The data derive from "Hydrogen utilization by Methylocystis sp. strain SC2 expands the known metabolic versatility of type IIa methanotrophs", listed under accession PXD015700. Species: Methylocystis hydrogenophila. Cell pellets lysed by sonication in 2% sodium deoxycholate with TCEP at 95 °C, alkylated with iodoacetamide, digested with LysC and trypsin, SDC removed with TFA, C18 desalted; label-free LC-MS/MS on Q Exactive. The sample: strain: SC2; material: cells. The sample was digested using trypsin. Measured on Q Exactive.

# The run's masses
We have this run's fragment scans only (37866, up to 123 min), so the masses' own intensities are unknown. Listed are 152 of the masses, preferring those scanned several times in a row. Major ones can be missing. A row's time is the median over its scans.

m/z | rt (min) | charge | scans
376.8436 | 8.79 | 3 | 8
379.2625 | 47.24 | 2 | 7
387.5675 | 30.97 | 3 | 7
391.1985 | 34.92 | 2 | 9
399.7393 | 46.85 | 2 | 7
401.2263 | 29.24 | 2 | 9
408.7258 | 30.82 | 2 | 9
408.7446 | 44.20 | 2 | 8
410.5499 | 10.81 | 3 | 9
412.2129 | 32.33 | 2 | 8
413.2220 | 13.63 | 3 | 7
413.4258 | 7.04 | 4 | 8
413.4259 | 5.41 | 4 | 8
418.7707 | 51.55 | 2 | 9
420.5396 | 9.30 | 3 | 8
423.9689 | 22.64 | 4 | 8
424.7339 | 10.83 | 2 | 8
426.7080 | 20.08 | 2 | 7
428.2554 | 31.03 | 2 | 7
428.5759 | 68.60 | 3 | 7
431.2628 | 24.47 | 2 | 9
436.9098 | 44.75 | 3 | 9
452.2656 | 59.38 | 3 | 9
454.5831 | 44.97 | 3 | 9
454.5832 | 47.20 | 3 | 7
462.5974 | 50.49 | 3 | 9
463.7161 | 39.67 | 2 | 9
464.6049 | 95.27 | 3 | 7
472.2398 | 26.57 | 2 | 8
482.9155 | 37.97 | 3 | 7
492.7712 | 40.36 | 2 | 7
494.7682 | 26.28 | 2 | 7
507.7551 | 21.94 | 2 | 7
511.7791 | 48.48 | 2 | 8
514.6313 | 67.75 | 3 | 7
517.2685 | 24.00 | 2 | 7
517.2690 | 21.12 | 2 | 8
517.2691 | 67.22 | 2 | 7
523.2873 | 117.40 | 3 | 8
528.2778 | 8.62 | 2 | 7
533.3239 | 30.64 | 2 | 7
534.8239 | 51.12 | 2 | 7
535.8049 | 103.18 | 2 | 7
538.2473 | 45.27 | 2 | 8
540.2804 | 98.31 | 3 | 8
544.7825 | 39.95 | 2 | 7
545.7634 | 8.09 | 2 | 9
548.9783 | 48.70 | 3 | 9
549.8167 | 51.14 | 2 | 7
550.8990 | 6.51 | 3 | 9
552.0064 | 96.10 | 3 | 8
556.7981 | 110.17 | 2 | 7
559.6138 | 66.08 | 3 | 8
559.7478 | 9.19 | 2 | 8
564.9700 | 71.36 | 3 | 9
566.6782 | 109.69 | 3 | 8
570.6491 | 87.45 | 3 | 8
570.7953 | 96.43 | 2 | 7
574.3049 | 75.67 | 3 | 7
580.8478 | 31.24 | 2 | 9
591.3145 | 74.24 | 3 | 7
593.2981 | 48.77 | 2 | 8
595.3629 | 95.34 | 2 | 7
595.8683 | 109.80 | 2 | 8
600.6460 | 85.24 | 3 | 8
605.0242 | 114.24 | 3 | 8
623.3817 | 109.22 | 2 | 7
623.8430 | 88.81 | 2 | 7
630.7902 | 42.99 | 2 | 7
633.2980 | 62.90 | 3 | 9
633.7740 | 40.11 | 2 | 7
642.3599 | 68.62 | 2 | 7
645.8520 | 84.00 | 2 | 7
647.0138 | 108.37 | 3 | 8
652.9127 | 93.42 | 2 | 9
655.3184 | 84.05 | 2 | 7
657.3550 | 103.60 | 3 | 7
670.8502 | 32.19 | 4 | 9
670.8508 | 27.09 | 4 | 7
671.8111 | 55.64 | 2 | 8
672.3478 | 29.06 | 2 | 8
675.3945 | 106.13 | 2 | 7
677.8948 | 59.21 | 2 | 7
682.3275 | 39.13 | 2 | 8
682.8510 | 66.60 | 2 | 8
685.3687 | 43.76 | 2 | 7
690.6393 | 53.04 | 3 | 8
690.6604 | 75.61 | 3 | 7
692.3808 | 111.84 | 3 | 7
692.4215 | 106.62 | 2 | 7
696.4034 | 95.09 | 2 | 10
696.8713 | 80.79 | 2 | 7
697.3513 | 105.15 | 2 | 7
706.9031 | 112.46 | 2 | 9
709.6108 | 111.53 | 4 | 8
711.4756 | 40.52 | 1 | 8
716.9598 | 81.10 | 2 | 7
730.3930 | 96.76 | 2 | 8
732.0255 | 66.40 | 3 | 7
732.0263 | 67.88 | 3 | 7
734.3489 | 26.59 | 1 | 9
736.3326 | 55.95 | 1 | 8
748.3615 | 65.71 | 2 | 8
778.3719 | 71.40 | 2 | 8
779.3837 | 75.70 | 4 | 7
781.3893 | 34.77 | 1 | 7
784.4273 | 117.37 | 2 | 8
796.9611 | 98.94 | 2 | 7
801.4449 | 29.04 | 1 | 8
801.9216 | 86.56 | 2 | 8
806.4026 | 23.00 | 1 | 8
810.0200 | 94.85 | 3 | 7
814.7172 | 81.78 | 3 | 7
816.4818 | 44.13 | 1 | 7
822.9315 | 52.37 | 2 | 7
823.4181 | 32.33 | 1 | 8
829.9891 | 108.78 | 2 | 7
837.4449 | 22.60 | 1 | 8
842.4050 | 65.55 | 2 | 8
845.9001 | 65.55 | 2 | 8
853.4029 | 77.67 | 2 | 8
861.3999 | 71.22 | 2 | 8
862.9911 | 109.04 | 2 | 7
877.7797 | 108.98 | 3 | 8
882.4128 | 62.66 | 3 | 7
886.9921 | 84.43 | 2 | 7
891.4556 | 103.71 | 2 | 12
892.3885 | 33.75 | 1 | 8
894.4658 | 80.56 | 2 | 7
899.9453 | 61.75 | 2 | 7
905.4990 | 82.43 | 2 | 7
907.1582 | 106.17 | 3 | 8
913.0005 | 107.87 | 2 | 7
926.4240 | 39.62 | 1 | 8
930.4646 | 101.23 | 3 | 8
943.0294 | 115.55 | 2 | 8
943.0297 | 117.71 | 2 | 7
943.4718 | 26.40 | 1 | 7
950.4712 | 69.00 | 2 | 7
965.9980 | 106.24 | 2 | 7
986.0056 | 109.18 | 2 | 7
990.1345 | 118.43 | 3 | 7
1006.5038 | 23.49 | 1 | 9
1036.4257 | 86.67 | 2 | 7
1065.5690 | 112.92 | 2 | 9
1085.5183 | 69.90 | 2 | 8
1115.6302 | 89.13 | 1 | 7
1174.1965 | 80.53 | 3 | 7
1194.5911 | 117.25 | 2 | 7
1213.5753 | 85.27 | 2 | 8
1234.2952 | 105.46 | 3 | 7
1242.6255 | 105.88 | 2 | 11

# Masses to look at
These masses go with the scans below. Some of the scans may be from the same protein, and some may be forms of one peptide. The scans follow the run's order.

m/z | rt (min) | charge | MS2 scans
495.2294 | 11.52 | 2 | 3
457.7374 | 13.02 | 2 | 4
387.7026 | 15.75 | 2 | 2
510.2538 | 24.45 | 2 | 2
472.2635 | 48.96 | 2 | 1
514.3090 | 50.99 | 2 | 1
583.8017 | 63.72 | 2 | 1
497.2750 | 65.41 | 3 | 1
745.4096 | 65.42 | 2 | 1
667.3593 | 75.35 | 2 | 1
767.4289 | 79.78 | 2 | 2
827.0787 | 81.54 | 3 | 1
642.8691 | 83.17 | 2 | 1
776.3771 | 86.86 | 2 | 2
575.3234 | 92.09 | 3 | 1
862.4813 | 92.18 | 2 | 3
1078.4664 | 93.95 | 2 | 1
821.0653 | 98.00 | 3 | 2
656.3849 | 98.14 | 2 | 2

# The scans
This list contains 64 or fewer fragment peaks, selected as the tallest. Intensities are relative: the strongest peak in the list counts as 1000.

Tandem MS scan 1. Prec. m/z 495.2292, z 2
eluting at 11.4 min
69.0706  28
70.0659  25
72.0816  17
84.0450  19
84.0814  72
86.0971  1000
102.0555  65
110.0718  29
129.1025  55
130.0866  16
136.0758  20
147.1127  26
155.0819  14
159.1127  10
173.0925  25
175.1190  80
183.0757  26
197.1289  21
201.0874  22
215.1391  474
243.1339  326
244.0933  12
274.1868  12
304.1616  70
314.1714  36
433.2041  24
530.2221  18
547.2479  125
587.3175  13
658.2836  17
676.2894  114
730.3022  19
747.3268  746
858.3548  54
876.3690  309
Interpretation: IEAENEER, probability 0.99
Protein: Transcription termination/antitermination protein NusA (nusA, A0ABX6EI30, Methylocystis rosea)
Assigned peaks: Imm-E-H2O 84.05; Imm-L/I 86.10; Imm-E 102.06; int EA-CO 173.09; y1 175.12; int EA-H2O 183.08; int EA 201.09; a2 215.14; b2 243.13; int EN 244.09; y2 304.16; b3 314.17; y3 433.20; y4-NH3 530.22; y4 547.25; y5-H2O 658.28; y5 676.29; y6-NH3 730.30; y6 747.33; y7-H2O 858.35; y7 876.37

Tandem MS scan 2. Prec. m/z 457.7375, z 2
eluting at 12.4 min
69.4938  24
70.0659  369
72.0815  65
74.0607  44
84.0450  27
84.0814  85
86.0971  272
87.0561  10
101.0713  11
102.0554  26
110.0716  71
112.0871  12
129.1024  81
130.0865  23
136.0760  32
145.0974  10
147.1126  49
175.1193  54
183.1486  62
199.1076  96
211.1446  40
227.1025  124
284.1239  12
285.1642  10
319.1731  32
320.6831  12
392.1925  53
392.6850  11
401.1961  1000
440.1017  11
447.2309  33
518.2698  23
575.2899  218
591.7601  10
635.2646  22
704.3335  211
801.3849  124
Interpretation: IPEGAQSGR, probability 0.99
Protein: Chaperone protein DnaJ (dnaJ, A0ABX6EG23, Methylocystis rosea)
Assigned peaks: Imm-P 70.07; Imm-E-H2O 84.05; Imm-L/I 86.10; Imm-Q 101.07; Imm-E 102.06; Imm-R-NH3 112.09; y1 175.12; a2 183.15; int PE-CO 199.11; b2 211.14; int PE 227.10; int PEG 284.12; y3 319.17; y8-H2O^2+ 392.19; y8-NH3^2+ 392.69; y8^2+ 401.20; y4 447.23; y5 518.27; y6 575.29; y7 704.33; y8 801.38

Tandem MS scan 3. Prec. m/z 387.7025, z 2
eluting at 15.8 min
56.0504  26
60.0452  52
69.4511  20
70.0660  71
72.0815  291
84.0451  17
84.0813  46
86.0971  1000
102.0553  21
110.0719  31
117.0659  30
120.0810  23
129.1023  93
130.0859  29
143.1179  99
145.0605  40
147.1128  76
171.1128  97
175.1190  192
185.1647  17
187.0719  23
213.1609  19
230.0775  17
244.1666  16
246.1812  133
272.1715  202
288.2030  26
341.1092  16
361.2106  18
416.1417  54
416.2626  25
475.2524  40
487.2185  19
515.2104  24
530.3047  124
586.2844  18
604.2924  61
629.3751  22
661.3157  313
Interpretation: LGENDVK, probability 0.99
Protein: Transcription termination/antitermination protein NusA (nusA, A0ABX6EI30, Methylocystis rosea)
Assigned peaks: Imm-V 72.08; Imm-E-H2O 84.05; Imm-K-NH3 84.08; Imm-L/I 86.10; Imm-E 102.06; y1-H2O 129.10; y1-NH3 130.09; a2 143.12; y1 147.11; b2 171.11; int GE 187.07; int ND 230.08; y2 246.18; y3 361.21; int GEND 416.14; y4 475.25; y5-H2O 586.28; y5 604.29; y6 661.32

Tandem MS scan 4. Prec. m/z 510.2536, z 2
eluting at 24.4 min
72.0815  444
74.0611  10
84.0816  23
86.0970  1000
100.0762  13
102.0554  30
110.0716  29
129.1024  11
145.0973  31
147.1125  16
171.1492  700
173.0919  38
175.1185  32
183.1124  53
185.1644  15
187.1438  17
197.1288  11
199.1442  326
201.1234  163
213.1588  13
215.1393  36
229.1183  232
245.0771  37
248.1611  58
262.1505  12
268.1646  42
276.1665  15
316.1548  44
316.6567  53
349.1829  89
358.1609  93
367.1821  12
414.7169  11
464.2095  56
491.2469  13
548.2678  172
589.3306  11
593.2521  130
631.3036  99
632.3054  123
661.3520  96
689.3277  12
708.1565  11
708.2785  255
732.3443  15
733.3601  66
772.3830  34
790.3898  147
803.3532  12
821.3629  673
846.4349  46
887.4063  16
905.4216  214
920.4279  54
Interpretation: VVLDEDSSR, probability 0.99
Protein: Transcription termination/antitermination protein NusA (nusA, A0ABX6EI30, Methylocystis rosea)
Assigned peaks: Imm-V 72.08; Imm-L/I 86.10; Imm-E 102.06; a2 171.15; y1 175.12; int VL-CO 185.16; b2 199.14; int LD-CO 201.12; int VL 213.16; int LD 229.12; int DE 245.08; y2 262.15; y3 349.18; int LDE 358.16; y4 464.21; y5 593.25; y6 708.28; y7-H2O 803.35; y7 821.36; y8 920.43

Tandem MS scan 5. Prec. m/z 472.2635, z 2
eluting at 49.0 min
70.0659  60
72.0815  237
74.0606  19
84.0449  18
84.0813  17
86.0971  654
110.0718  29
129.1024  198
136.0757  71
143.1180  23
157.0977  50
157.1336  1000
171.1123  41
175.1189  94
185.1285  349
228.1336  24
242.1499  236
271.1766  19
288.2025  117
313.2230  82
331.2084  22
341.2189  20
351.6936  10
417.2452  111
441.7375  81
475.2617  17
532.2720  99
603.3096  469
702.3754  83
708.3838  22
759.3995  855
Interpretation: no confident match

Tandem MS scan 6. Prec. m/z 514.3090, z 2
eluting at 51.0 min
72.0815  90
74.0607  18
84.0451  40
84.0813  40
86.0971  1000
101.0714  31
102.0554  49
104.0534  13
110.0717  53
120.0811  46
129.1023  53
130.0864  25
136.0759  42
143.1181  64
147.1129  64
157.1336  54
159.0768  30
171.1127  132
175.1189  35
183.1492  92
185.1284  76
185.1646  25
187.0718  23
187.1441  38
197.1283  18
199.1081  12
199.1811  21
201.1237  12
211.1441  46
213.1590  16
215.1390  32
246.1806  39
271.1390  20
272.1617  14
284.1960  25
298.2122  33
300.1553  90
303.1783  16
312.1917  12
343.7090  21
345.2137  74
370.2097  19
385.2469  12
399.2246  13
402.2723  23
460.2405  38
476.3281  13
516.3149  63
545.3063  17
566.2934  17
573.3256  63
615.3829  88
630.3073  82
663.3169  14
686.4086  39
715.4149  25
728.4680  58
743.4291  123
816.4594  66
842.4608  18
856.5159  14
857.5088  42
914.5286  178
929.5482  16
Interpretation: IGEIVNGVVK, probability 0.99
Protein: Transcription termination/antitermination protein NusA (nusA, A0ABX6EI30, Methylocystis rosea)
Assigned peaks: Imm-V 72.08; Imm-E-H2O 84.05; Imm-K-NH3 84.08; Imm-L/I 86.10; Imm-E 102.06; y1-H2O 129.10; y1-NH3 130.09; a2 143.12; y1 147.11; int GE-CO 159.08; b2 171.11; int IV-CO 185.16; int GE 187.07; int IV 213.16; y2 246.18; int VNG 271.14; a3 272.16; b3 300.16; int VNGV 370.21; y4-NH3 385.25; int GEIV 399.22; y4 402.27; y5 516.31; y6 615.38; y7 728.47; y8 857.51; y9 914.53

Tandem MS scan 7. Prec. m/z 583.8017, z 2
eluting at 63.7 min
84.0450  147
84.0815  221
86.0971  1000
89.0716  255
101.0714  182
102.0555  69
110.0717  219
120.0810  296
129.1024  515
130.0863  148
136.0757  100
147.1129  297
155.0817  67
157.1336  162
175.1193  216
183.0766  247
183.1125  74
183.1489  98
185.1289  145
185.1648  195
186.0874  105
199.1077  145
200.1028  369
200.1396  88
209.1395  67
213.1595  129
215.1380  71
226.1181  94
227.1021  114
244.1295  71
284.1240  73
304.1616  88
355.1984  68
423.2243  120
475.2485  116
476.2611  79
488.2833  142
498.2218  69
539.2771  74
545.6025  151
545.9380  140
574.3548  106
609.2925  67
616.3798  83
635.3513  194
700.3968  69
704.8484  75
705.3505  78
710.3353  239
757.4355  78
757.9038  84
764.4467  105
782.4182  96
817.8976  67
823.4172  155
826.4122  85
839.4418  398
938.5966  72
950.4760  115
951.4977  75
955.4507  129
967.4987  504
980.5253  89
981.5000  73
Interpretation: AQQGFFAIER, probability 0.99
Protein: Chaperone protein DnaJ (dnaJ, A0ABX6EG23, Methylocystis rosea)
Assigned peaks: Imm-E-H2O 84.05; Imm-L/I 86.10; Imm-Q 101.07; Imm-E 102.06; Imm-F 120.08; y1 175.12; b2-NH3 183.08; b2 200.10; y2 304.16; y8-H2O^2+ 475.25; y4 488.28; y9-H2O^2+ 539.28; y5 635.35; y6 782.42; y7 839.44; y8-NH3 950.48; y8 967.50

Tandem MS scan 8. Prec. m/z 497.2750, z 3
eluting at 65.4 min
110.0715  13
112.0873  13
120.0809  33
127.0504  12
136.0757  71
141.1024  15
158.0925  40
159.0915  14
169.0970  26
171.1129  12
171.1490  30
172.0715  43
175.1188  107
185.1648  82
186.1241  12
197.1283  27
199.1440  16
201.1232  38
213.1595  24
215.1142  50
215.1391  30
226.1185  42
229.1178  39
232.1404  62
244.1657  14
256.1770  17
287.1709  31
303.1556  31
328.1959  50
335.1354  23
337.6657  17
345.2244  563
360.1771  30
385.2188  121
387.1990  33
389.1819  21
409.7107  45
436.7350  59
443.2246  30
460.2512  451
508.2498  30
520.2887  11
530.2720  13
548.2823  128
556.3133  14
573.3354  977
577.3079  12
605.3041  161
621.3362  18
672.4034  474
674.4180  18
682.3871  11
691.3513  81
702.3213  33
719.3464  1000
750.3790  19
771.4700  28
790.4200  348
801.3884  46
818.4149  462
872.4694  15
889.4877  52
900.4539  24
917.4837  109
Interpretation: RVEYGNVVIDLGR, probability 0.99
Protein: Transcription termination/antitermination protein NusA (nusA, A0ABX6EI30, Methylocystis rosea)
Assigned peaks: Imm-R-NH3 112.09; b2-NH3^2+ 120.08; Imm-Y 136.08; y1-NH3 158.09; int LG 171.11; int VV-CO 171.15; int GN 172.07; y1 175.12; int VI-CO 185.16; int VV 199.14; int VE-CO 201.12; int VI 213.16; y2-NH3 215.11; int VE 229.12; y2 232.14; b2 256.18; y5^2+ 287.17; b5^2+ 303.16; y3-NH3 328.20; int YGN 335.14; y3 345.22; b6^2+ 360.18; b3 385.22; b7^2+ 409.71; y4-NH3 443.22; y4 460.25; a4 520.29; b4-H2O 530.27; b4 548.28; y5-NH3 556.31; y5 573.34; a5 577.31; b5 605.30; y6 672.40; a6 691.35; b6-NH3 702.32; b6 719.35; y7 771.47; a7 790.42; b7-NH3 801.39; b7 818.41; a8 889.49; b8-NH3 900.45; b8 917.48

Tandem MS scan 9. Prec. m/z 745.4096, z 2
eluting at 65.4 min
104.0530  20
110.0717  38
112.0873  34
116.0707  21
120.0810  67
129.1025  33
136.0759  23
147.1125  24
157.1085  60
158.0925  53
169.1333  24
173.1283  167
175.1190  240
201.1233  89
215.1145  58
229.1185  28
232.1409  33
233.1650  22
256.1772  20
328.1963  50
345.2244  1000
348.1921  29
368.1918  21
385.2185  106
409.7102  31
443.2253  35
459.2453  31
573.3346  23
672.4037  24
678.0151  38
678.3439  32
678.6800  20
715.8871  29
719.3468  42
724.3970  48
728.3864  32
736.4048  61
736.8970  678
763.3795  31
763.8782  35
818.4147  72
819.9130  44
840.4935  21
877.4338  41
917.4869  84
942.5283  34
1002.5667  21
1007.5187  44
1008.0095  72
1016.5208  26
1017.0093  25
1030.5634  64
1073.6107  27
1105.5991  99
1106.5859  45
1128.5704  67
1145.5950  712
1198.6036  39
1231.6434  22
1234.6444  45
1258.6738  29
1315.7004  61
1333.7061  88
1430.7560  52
Same neutral mass as scan 8, at another charge and at about the same time. The peaks in common include scan 8's b7, b7^2+, b8, y1, y2, y3, y5 and y6.
Interpretation: RVEYGNVVIDLGR, probability 0.99
Protein: Transcription termination/antitermination protein NusA (nusA, A0ABX6EI30, Methylocystis rosea)
Assigned peaks: Imm-R-NH3 112.09; Imm-Y 136.08; y1-H2O 157.11; y1-NH3 158.09; y1 175.12; int VE-CO 201.12; y2-NH3 215.11; int VE 229.12; y2 232.14; b2 256.18; y3-NH3 328.20; y3 345.22; b3-NH3 368.19; b3 385.22; b7^2+ 409.71; y4-NH3 443.23; b8^2+ 459.25; y5 573.33; y6 672.40; b6 719.35; precursor-H2O^2+ 736.40; precursor-NH3^2+ 736.90; b7 818.41; b8 917.49; y9 942.53; a9 1002.57; b9 1030.56; y10 1105.60; b10-NH3 1128.57; b10 1145.60; y11 1234.64; b11 1258.67; b12 1315.70; y12 1333.71

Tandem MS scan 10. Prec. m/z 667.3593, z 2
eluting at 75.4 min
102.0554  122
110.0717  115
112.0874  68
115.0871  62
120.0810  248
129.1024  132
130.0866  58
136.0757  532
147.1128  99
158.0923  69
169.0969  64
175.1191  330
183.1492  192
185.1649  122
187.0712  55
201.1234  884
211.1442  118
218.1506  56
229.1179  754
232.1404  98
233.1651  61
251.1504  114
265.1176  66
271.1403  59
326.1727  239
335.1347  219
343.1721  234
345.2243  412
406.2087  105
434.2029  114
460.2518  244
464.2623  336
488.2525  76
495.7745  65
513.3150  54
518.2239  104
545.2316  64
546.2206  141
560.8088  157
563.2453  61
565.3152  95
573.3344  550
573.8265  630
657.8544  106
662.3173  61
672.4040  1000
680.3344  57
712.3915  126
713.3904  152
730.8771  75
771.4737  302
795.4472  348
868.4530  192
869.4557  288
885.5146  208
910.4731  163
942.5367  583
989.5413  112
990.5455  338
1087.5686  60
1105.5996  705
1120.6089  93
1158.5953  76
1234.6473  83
Against scan 8, the neutral mass is about 156.10 Da lighter. Shared peaks include scan 8's y1, y2, y3, y4, y5, y6 and y7. Shifted by that mass: scan 8's b3 to 229.12 (b2 here), b6 to 563.25 (b5 here), b7 to 662.32 (b6 here).
Interpretation: VEYGNVVIDLGR, probability 0.99
Protein: Transcription termination/antitermination protein NusA (nusA, A0ABX6EI30, Methylocystis rosea)
Assigned peaks: Imm-E 102.06; Imm-R-NH3 112.09; Imm-Y 136.08; y1-NH3 158.09; y1 175.12; a2 201.12; b2 229.12; y2 232.14; int GNV 271.14; int YGN 335.13; y3 345.22; int YGNV 434.20; y4 460.25; b5-H2O 545.23; b5-NH3 546.22; b5 563.25; y5 573.33; b6 662.32; y6 672.40; y7 771.47; y8 885.51; y9 942.54; y10 1105.60; y11 1234.65
Apparently also in the isolation window: VIPLDPANPLGAR, 2+, precursor 666.88. Ions: y5 513.32; y8 795.45; y9 910.47; y11 1120.61

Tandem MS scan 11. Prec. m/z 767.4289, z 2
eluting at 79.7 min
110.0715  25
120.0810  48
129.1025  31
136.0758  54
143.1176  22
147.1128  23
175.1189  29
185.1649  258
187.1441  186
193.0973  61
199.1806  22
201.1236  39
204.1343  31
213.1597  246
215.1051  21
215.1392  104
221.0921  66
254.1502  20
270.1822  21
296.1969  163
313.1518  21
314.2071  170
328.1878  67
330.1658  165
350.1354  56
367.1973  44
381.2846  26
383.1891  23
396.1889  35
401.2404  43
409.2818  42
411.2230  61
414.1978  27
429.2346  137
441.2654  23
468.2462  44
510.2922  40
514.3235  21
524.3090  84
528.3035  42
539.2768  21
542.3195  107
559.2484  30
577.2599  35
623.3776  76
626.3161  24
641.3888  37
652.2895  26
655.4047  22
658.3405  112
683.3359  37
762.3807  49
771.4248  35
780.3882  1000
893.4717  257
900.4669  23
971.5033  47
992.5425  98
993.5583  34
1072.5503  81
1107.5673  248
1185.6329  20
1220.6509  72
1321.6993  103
Interpretation: LVTIDVIPGSATYGK, probability 0.99
Protein: Methanethiol oxidase (F7D13_05165, A0ABX6EF99, Methylocystis rosea)
Assigned peaks: y1-H2O 129.10; Imm-Y 136.08; y1 147.11; a2 185.16; int TI-CO 187.14; int YG-CO 193.10; int VT 201.12; y2 204.13; b2 213.16; int TI 215.14; int YG 221.09; b3-H2O 296.20; int PGSA 313.15; b3 314.21; int IDV 328.19; int TID 330.17; y3 367.20; b4-H2O 409.28; int PGSAT 414.20; int VTID 429.23; y4 468.25; a5 514.32; b5-H2O 524.31; y5 539.28; b5 542.32; int PGSATY 577.26; b6-H2O 623.38; y6 626.32; b6 641.39; y7 683.34; y8-H2O 762.38; y8 780.39; y9 893.47; y10 992.54; y11 1107.57; y12 1220.65; y13 1321.70

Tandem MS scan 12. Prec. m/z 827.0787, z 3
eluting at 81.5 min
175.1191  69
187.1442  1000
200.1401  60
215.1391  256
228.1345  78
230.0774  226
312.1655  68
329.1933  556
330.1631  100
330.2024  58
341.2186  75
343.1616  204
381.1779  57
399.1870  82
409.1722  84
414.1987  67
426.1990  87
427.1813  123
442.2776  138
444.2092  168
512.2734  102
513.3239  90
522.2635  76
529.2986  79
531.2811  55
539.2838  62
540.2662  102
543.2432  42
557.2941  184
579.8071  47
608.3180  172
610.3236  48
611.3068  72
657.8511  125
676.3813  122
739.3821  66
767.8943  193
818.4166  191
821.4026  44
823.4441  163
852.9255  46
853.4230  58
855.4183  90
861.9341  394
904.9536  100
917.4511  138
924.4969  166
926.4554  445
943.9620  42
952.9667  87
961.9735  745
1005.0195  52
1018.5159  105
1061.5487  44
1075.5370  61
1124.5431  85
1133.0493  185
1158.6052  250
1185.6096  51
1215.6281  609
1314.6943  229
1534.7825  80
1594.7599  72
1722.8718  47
Interpretation: TIDNLAESTGYVGPHTFYALPGR, probability 0.99
Protein: Methanethiol oxidase (F7D13_05165, A0ABX6EF99, Methylocystis rosea)
Assigned peaks: y1 175.12; a2 187.14; int NL-CO 200.14; b2 215.14; int NL 228.13; int DN 230.08; y3-NH3 312.17; y3 329.19; b3 330.16; int IDN 343.16; int STGY 409.17; int DNLA 414.20; b4-H2O 426.20; b4-NH3 427.18; y4 442.28; b4 444.21; a5 529.30; y9^2+ 531.28; b5-H2O 539.28; b5-NH3 540.27; b5 557.29; y10^2+ 579.81; y11^2+ 608.32; b6-H2O 610.32; b6-NH3 611.31; y12^2+ 657.85; y6 676.38; y13^2+ 739.38; y14^2+ 767.89; y15^2+ 818.42; precursor-NH3^3+ 821.40; y7 823.44; y16-H2O^2+ 852.93; y16-NH3^2+ 853.42; y16^2+ 861.93; y17-H2O^2+ 917.45; y8 924.50; y17^2+ 926.46; y18-H2O^2+ 952.97; y18^2+ 961.97; y19^2+ 1018.52; y9 1061.55; y20^2+ 1075.54; b21^2+ 1124.54; y21^2+ 1133.05; y10 1158.61; y11 1215.63; y12 1314.69; y14 1534.78; y16 1722.87

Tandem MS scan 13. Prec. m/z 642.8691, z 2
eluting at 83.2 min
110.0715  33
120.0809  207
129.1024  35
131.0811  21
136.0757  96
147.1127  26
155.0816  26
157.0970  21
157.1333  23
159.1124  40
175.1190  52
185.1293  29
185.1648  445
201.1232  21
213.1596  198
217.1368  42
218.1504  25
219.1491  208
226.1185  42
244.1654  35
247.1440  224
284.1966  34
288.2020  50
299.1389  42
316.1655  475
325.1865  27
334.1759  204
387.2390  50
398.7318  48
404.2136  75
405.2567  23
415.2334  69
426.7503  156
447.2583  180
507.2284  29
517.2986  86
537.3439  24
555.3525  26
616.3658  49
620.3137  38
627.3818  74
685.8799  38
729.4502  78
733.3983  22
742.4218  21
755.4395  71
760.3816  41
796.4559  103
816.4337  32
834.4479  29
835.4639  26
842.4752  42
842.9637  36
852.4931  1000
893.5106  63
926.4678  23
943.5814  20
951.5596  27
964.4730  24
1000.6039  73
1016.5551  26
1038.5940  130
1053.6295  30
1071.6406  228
Interpretation: VFSVPGAPLEIR, probability 0.99
Protein: Methanethiol oxidase (F7D13_05165, A0ABX6EF99, Methylocystis rosea)
Assigned peaks: Imm-F 120.08; int PG 155.08; y1 175.12; a2 219.15; int PGA 226.12; b2 247.14; y2 288.20; b3-H2O 316.17; int VPGA 325.19; b3 334.18; b4-H2O 415.23; y8^2+ 426.75; y5 627.38; y7 755.44; y8-NH3 835.46; y8 852.49; y9 951.56; y10 1038.59
Apparently also in the isolation window: SANPHILTLSPPLDLNPK, 3+, precursor 643.03. Ions: y1 147.11; y2 244.17; b5 507.23; b6 620.31; b7 733.40; y7 796.46; b8 834.45; y8 893.51

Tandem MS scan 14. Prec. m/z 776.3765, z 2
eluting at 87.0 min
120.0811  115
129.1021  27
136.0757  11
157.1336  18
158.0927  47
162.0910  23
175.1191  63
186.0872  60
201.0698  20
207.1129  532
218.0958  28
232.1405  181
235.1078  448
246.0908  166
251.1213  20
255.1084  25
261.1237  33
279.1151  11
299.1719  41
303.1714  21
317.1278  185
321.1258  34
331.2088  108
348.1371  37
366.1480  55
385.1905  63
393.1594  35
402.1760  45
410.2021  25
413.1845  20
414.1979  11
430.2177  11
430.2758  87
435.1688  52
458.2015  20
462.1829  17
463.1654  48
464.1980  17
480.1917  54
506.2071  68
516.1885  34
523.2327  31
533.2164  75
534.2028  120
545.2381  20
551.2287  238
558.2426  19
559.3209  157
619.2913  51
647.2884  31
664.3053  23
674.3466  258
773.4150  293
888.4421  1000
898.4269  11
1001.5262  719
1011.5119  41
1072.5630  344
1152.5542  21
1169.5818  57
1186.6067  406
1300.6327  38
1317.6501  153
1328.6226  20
Interpretation: SFMNAIDVDEVVGR, probability 0.99
Protein: Transcription termination/antitermination protein NusA (nusA, A0ABX6EI30, Methylocystis rosea)
Assigned peaks: Imm-F 120.08; y1-NH3 158.09; y1 175.12; int NA 186.09; a2 207.11; int MN-CO 218.10; y2 232.14; b2 235.11; int MN 246.09; int FM-CO 251.12; int FM 279.12; int NAI 299.17; int MNA 317.13; y3 331.21; b3-H2O 348.14; b3 366.15; int FMN 393.16; int NAID 414.20; y4 430.28; b4-H2O 462.18; b4-NH3 463.17; int FMNA 464.20; b4 480.19; a5 523.23; b5-H2O 533.22; b5-NH3 534.20; b5 551.23; y5 559.32; b6-NH3 647.29; y6 674.35; y7 773.42; y8 888.44; y9 1001.53; y10 1072.56; y11-NH3 1169.58; y11 1186.61; y12 1317.65

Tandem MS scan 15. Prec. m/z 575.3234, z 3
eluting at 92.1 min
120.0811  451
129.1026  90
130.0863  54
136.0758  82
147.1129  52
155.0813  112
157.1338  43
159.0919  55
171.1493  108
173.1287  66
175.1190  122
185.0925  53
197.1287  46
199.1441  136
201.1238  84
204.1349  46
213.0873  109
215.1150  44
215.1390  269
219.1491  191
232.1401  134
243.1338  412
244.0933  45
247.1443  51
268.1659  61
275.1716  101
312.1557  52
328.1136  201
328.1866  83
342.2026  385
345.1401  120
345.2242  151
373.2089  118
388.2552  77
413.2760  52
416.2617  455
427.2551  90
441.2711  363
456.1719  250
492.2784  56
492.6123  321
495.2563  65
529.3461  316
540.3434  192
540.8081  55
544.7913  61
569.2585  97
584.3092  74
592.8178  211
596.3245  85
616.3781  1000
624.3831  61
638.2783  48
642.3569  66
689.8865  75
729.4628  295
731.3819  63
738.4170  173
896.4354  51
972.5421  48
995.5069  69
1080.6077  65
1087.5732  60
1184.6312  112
Interpretation: IEVVVPDDQLSLAIGR, probability 0.99
Protein: Transcription termination/antitermination protein NusA (nusA, A0ABX6EI30, Methylocystis rosea)
Assigned peaks: int VV-CO 171.15; int LS-CO 173.13; y1 175.12; int PD-CO 185.09; int VP 197.13; int VV 199.14; int LS 201.12; int PD 213.09; y2-NH3 215.12; a2 215.14; y2 232.14; b2 243.13; int DQ 244.09; int VPD 312.16; int PDD 328.11; int EVV 328.19; b3 342.20; y3 345.22; a4 413.28; y4 416.26; int EVVV 427.26; b4 441.27; int PDDQ 456.17; y5 529.35; b5 540.34; int PDDQL 569.26; y11-NH3^2+ 584.31; y11^2+ 592.82; y6 616.38; y12^2+ 642.36; y7 729.46; y9 972.54; b9 995.51; y10 1087.57; y11 1184.63

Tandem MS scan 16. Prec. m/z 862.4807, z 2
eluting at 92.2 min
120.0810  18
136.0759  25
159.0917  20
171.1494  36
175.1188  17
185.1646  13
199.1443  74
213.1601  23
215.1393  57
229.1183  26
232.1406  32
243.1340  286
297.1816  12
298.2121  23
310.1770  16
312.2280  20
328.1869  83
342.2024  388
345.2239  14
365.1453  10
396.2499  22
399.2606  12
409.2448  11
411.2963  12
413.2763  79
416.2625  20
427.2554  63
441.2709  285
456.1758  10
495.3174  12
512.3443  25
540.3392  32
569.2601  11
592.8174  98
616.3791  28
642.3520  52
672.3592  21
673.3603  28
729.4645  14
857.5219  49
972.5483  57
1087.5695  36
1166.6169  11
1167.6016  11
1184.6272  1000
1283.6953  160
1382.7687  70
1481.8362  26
The same neutral mass as scan 15, in a different charge state and at about the same time. The peaks in common include scan 15's y4, y6, y7, y9, y10, y11, y11^2+ and y12^2+.
Interpretation: IEVVVPDDQLSLAIGR, probability 0.99
Protein: Transcription termination/antitermination protein NusA (nusA, A0ABX6EI30, Methylocystis rosea)
Assigned peaks: int VV-CO 171.15; y1 175.12; int VV 199.14; a2 215.14; int EV 229.12; y2 232.14; b2 243.13; int VVV 298.21; int EVV-H2O 310.18; int EVV 328.19; b3 342.20; y3 345.22; a4 413.28; y4 416.26; int EVVV 427.26; b4 441.27; int PDDQ 456.18; a5 512.34; b5 540.34; int PDDQL 569.26; y11^2+ 592.82; y6 616.38; y12^2+ 642.35; y7 729.46; y8 857.52; y9 972.55; y10 1087.57; y11-H2O 1166.62; y11-NH3 1167.60; y11 1184.63; y12 1283.70; y13 1382.77; y14 1481.84

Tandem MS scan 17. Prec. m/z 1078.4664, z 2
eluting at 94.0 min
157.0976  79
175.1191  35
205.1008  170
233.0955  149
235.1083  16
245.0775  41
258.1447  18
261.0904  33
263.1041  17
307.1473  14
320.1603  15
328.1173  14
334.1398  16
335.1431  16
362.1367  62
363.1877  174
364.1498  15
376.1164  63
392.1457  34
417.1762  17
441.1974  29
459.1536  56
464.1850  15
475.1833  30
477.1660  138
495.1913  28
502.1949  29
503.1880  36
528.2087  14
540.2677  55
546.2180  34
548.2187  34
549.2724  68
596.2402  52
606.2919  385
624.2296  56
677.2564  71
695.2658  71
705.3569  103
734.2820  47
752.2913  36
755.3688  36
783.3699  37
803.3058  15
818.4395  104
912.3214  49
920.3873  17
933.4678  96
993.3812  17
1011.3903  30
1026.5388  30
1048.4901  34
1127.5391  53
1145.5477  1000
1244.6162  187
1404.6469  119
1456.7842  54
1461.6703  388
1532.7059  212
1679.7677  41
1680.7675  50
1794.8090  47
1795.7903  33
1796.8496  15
Interpretation: TMEDFAGC[Carbamidomethyl]VPDDLVGWSEK, probability 0.99
Protein: Transcription termination/antitermination protein NusA (nusA, A0ABX6EI30, Methylocystis rosea)
Assigned peaks: int VG 157.10; a2 205.10; b2 233.10; int DF-CO 235.11; int ED 245.08; y2-H2O 258.14; int ME 261.09; int DF 263.10; a3 334.14; b3 362.14; y3 363.19; int MED 376.12; int EDF 392.15; int PDDL 441.20; b4-H2O 459.15; b4 477.17; int PDDLV 540.27; y4 549.27; a5 596.24; y5 606.29; b5 624.23; b6-H2O 677.26; b6 695.27; y6 705.36; b7-H2O 734.28; b7 752.29; y7 818.44; b8 912.32; y8 933.47; b9-H2O 993.38; b9 1011.39; y9 1048.49; y10-H2O 1127.54; y10 1145.55; y11 1244.62; y12 1404.65; y13 1461.67; y14 1532.71; y15 1679.77; y15 isotope 1680.77; y16 1794.81

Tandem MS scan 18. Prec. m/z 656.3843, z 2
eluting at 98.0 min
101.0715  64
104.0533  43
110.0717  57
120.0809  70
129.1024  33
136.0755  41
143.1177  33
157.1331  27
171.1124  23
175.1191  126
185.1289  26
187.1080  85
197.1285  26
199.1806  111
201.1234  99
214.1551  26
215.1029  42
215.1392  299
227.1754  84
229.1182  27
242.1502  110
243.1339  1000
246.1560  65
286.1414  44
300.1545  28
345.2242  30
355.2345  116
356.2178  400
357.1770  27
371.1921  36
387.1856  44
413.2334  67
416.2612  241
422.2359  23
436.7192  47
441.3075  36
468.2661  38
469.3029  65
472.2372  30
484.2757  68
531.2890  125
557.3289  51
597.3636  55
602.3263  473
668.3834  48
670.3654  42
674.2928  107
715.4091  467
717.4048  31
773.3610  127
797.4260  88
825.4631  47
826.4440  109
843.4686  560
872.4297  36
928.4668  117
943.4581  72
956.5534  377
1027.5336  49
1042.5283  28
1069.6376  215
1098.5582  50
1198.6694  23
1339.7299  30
Interpretation: LEILQIADAVAR, probability 0.99
Protein: a variant or close relative of Transcription termination/antitermination protein NusA (nusA, A0ABX6EI30, Methylocystis rosea)
Assigned peaks: Imm-Q 101.07; int AV-CO 143.12; int IA-CO 157.13; int AV 171.11; y1 175.12; int IA 185.13; int IL-CO 199.18; int LQ-CO 214.16; a2 215.14; int IL 227.18; int LQ 242.15; b2 243.13; y2 246.16; int DAV 286.14; int IAD 300.15; y3 345.22; int ILQ 355.23; b3 356.22; int ADAV 357.18; int IADA 371.19; y8-H2O^2+ 413.23; y4 416.26; y8^2+ 422.24; a4 441.31; b4 469.30; int EILQ 484.28; y5 531.29; b5 597.36; y6 602.33; y7 715.41; y8-H2O 825.46; y8-NH3 826.44; y8 843.47; y9 956.55; y10 1069.64; y11 1198.67

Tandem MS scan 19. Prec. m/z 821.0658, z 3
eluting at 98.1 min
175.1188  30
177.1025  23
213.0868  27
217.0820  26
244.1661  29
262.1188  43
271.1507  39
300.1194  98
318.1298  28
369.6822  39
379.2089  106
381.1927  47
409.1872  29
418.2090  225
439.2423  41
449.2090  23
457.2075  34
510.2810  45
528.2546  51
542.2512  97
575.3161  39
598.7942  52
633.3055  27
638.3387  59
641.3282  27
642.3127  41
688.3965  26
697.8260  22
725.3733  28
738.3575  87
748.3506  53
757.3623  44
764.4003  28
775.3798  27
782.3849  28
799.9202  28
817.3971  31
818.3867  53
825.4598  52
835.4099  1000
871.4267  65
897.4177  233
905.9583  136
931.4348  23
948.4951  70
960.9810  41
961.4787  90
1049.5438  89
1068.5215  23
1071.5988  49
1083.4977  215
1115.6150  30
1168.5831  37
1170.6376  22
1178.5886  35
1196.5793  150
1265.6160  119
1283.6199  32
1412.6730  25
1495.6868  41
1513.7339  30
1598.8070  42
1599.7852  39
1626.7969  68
Interpretation: RNPAAQSGDWISETLPPFDFGR, probability 0.99
Protein: Transcription termination/antitermination protein NusA (nusA, A0ABX6EI30, Methylocystis rosea)
Assigned peaks: y1 175.12; int SE 217.08; b2 271.15; int SET-H2O 300.12; int SET 318.13; y6^2+ 369.68; y3 379.21; y7^2+ 418.21; b4 439.24; b9^2+ 449.21; int PPFD 457.21; b5 510.28; b10^2+ 542.25; b11^2+ 598.79; y11^2+ 633.31; b6 638.34; b12^2+ 642.31; b13-H2O^2+ 697.83; b7 725.37; y6 738.36; b14-H2O^2+ 748.35; b14^2+ 757.36; b8 782.38; y7-H2O 817.40; y7-NH3 818.39; y7 835.41; b9 897.42; y8 948.50; y9 1049.54; b10 1083.50; a11 1168.58; y10 1178.59; b11 1196.58; y11 1265.62; b12 1283.62; b13 1412.67; b14-H2O 1495.69; b15 1626.80

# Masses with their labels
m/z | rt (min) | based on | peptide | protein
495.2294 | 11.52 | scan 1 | IEAENEER | nusA
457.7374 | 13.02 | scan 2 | IPEGAQSGR | dnaJ
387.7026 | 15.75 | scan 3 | LGENDVK | nusA
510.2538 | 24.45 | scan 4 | VVLDEDSSR | nusA
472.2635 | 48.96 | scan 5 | unlabelled | -
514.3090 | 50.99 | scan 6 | IGEIVNGVVK | nusA
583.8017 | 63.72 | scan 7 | AQQGFFAIER | dnaJ
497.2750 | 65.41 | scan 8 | RVEYGNVVIDLGR | nusA
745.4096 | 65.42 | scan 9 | RVEYGNVVIDLGR | nusA
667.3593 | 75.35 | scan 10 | VEYGNVVIDLGR | nusA
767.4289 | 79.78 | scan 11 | LVTIDVIPGSATYGK | Methanethiol oxidase (A0ABX6EF99)
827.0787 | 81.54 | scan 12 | TIDNLAESTGYVGPHTFYALPGR | Methanethiol oxidase (A0ABX6EF99)
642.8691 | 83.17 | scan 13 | VFSVPGAPLEIR | Methanethiol oxidase (A0ABX6EF99)
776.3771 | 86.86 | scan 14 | SFMNAIDVDEVVGR | nusA
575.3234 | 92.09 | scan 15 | IEVVVPDDQLSLAIGR | nusA
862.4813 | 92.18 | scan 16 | IEVVVPDDQLSLAIGR | nusA
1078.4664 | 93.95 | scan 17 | TMEDFAGC[Carbamidomethyl]VPDDLVGWSEK | nusA
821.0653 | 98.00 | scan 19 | RNPAAQSGDWISETLPPFDFGR | nusA
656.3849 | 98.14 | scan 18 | LEILQIADAVAR | a variant or close relative of nusA

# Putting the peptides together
- Scans 1, 3, 4, 6, 8, 9, 10, 14, 15, 16, 17, 18 and 19: 11 peptides of Transcription termination/antitermination protein NusA (nusA, A0ABX6EI30, Methylocystis rosea) or of its close relatives.
- Scans 2 and 7: 2 peptides of Chaperone protein DnaJ (dnaJ, A0ABX6EG23, Methylocystis rosea). These scans cover residues 172-181 and 294-302 of its 370 residues.
- Scans 11, 12 and 13: 3 peptides of Methanethiol oxidase (F7D13_05165, A0ABX6EF99, Methylocystis rosea). These scans cover residues 61-75, 127-149 and 249-260 of its 427 residues.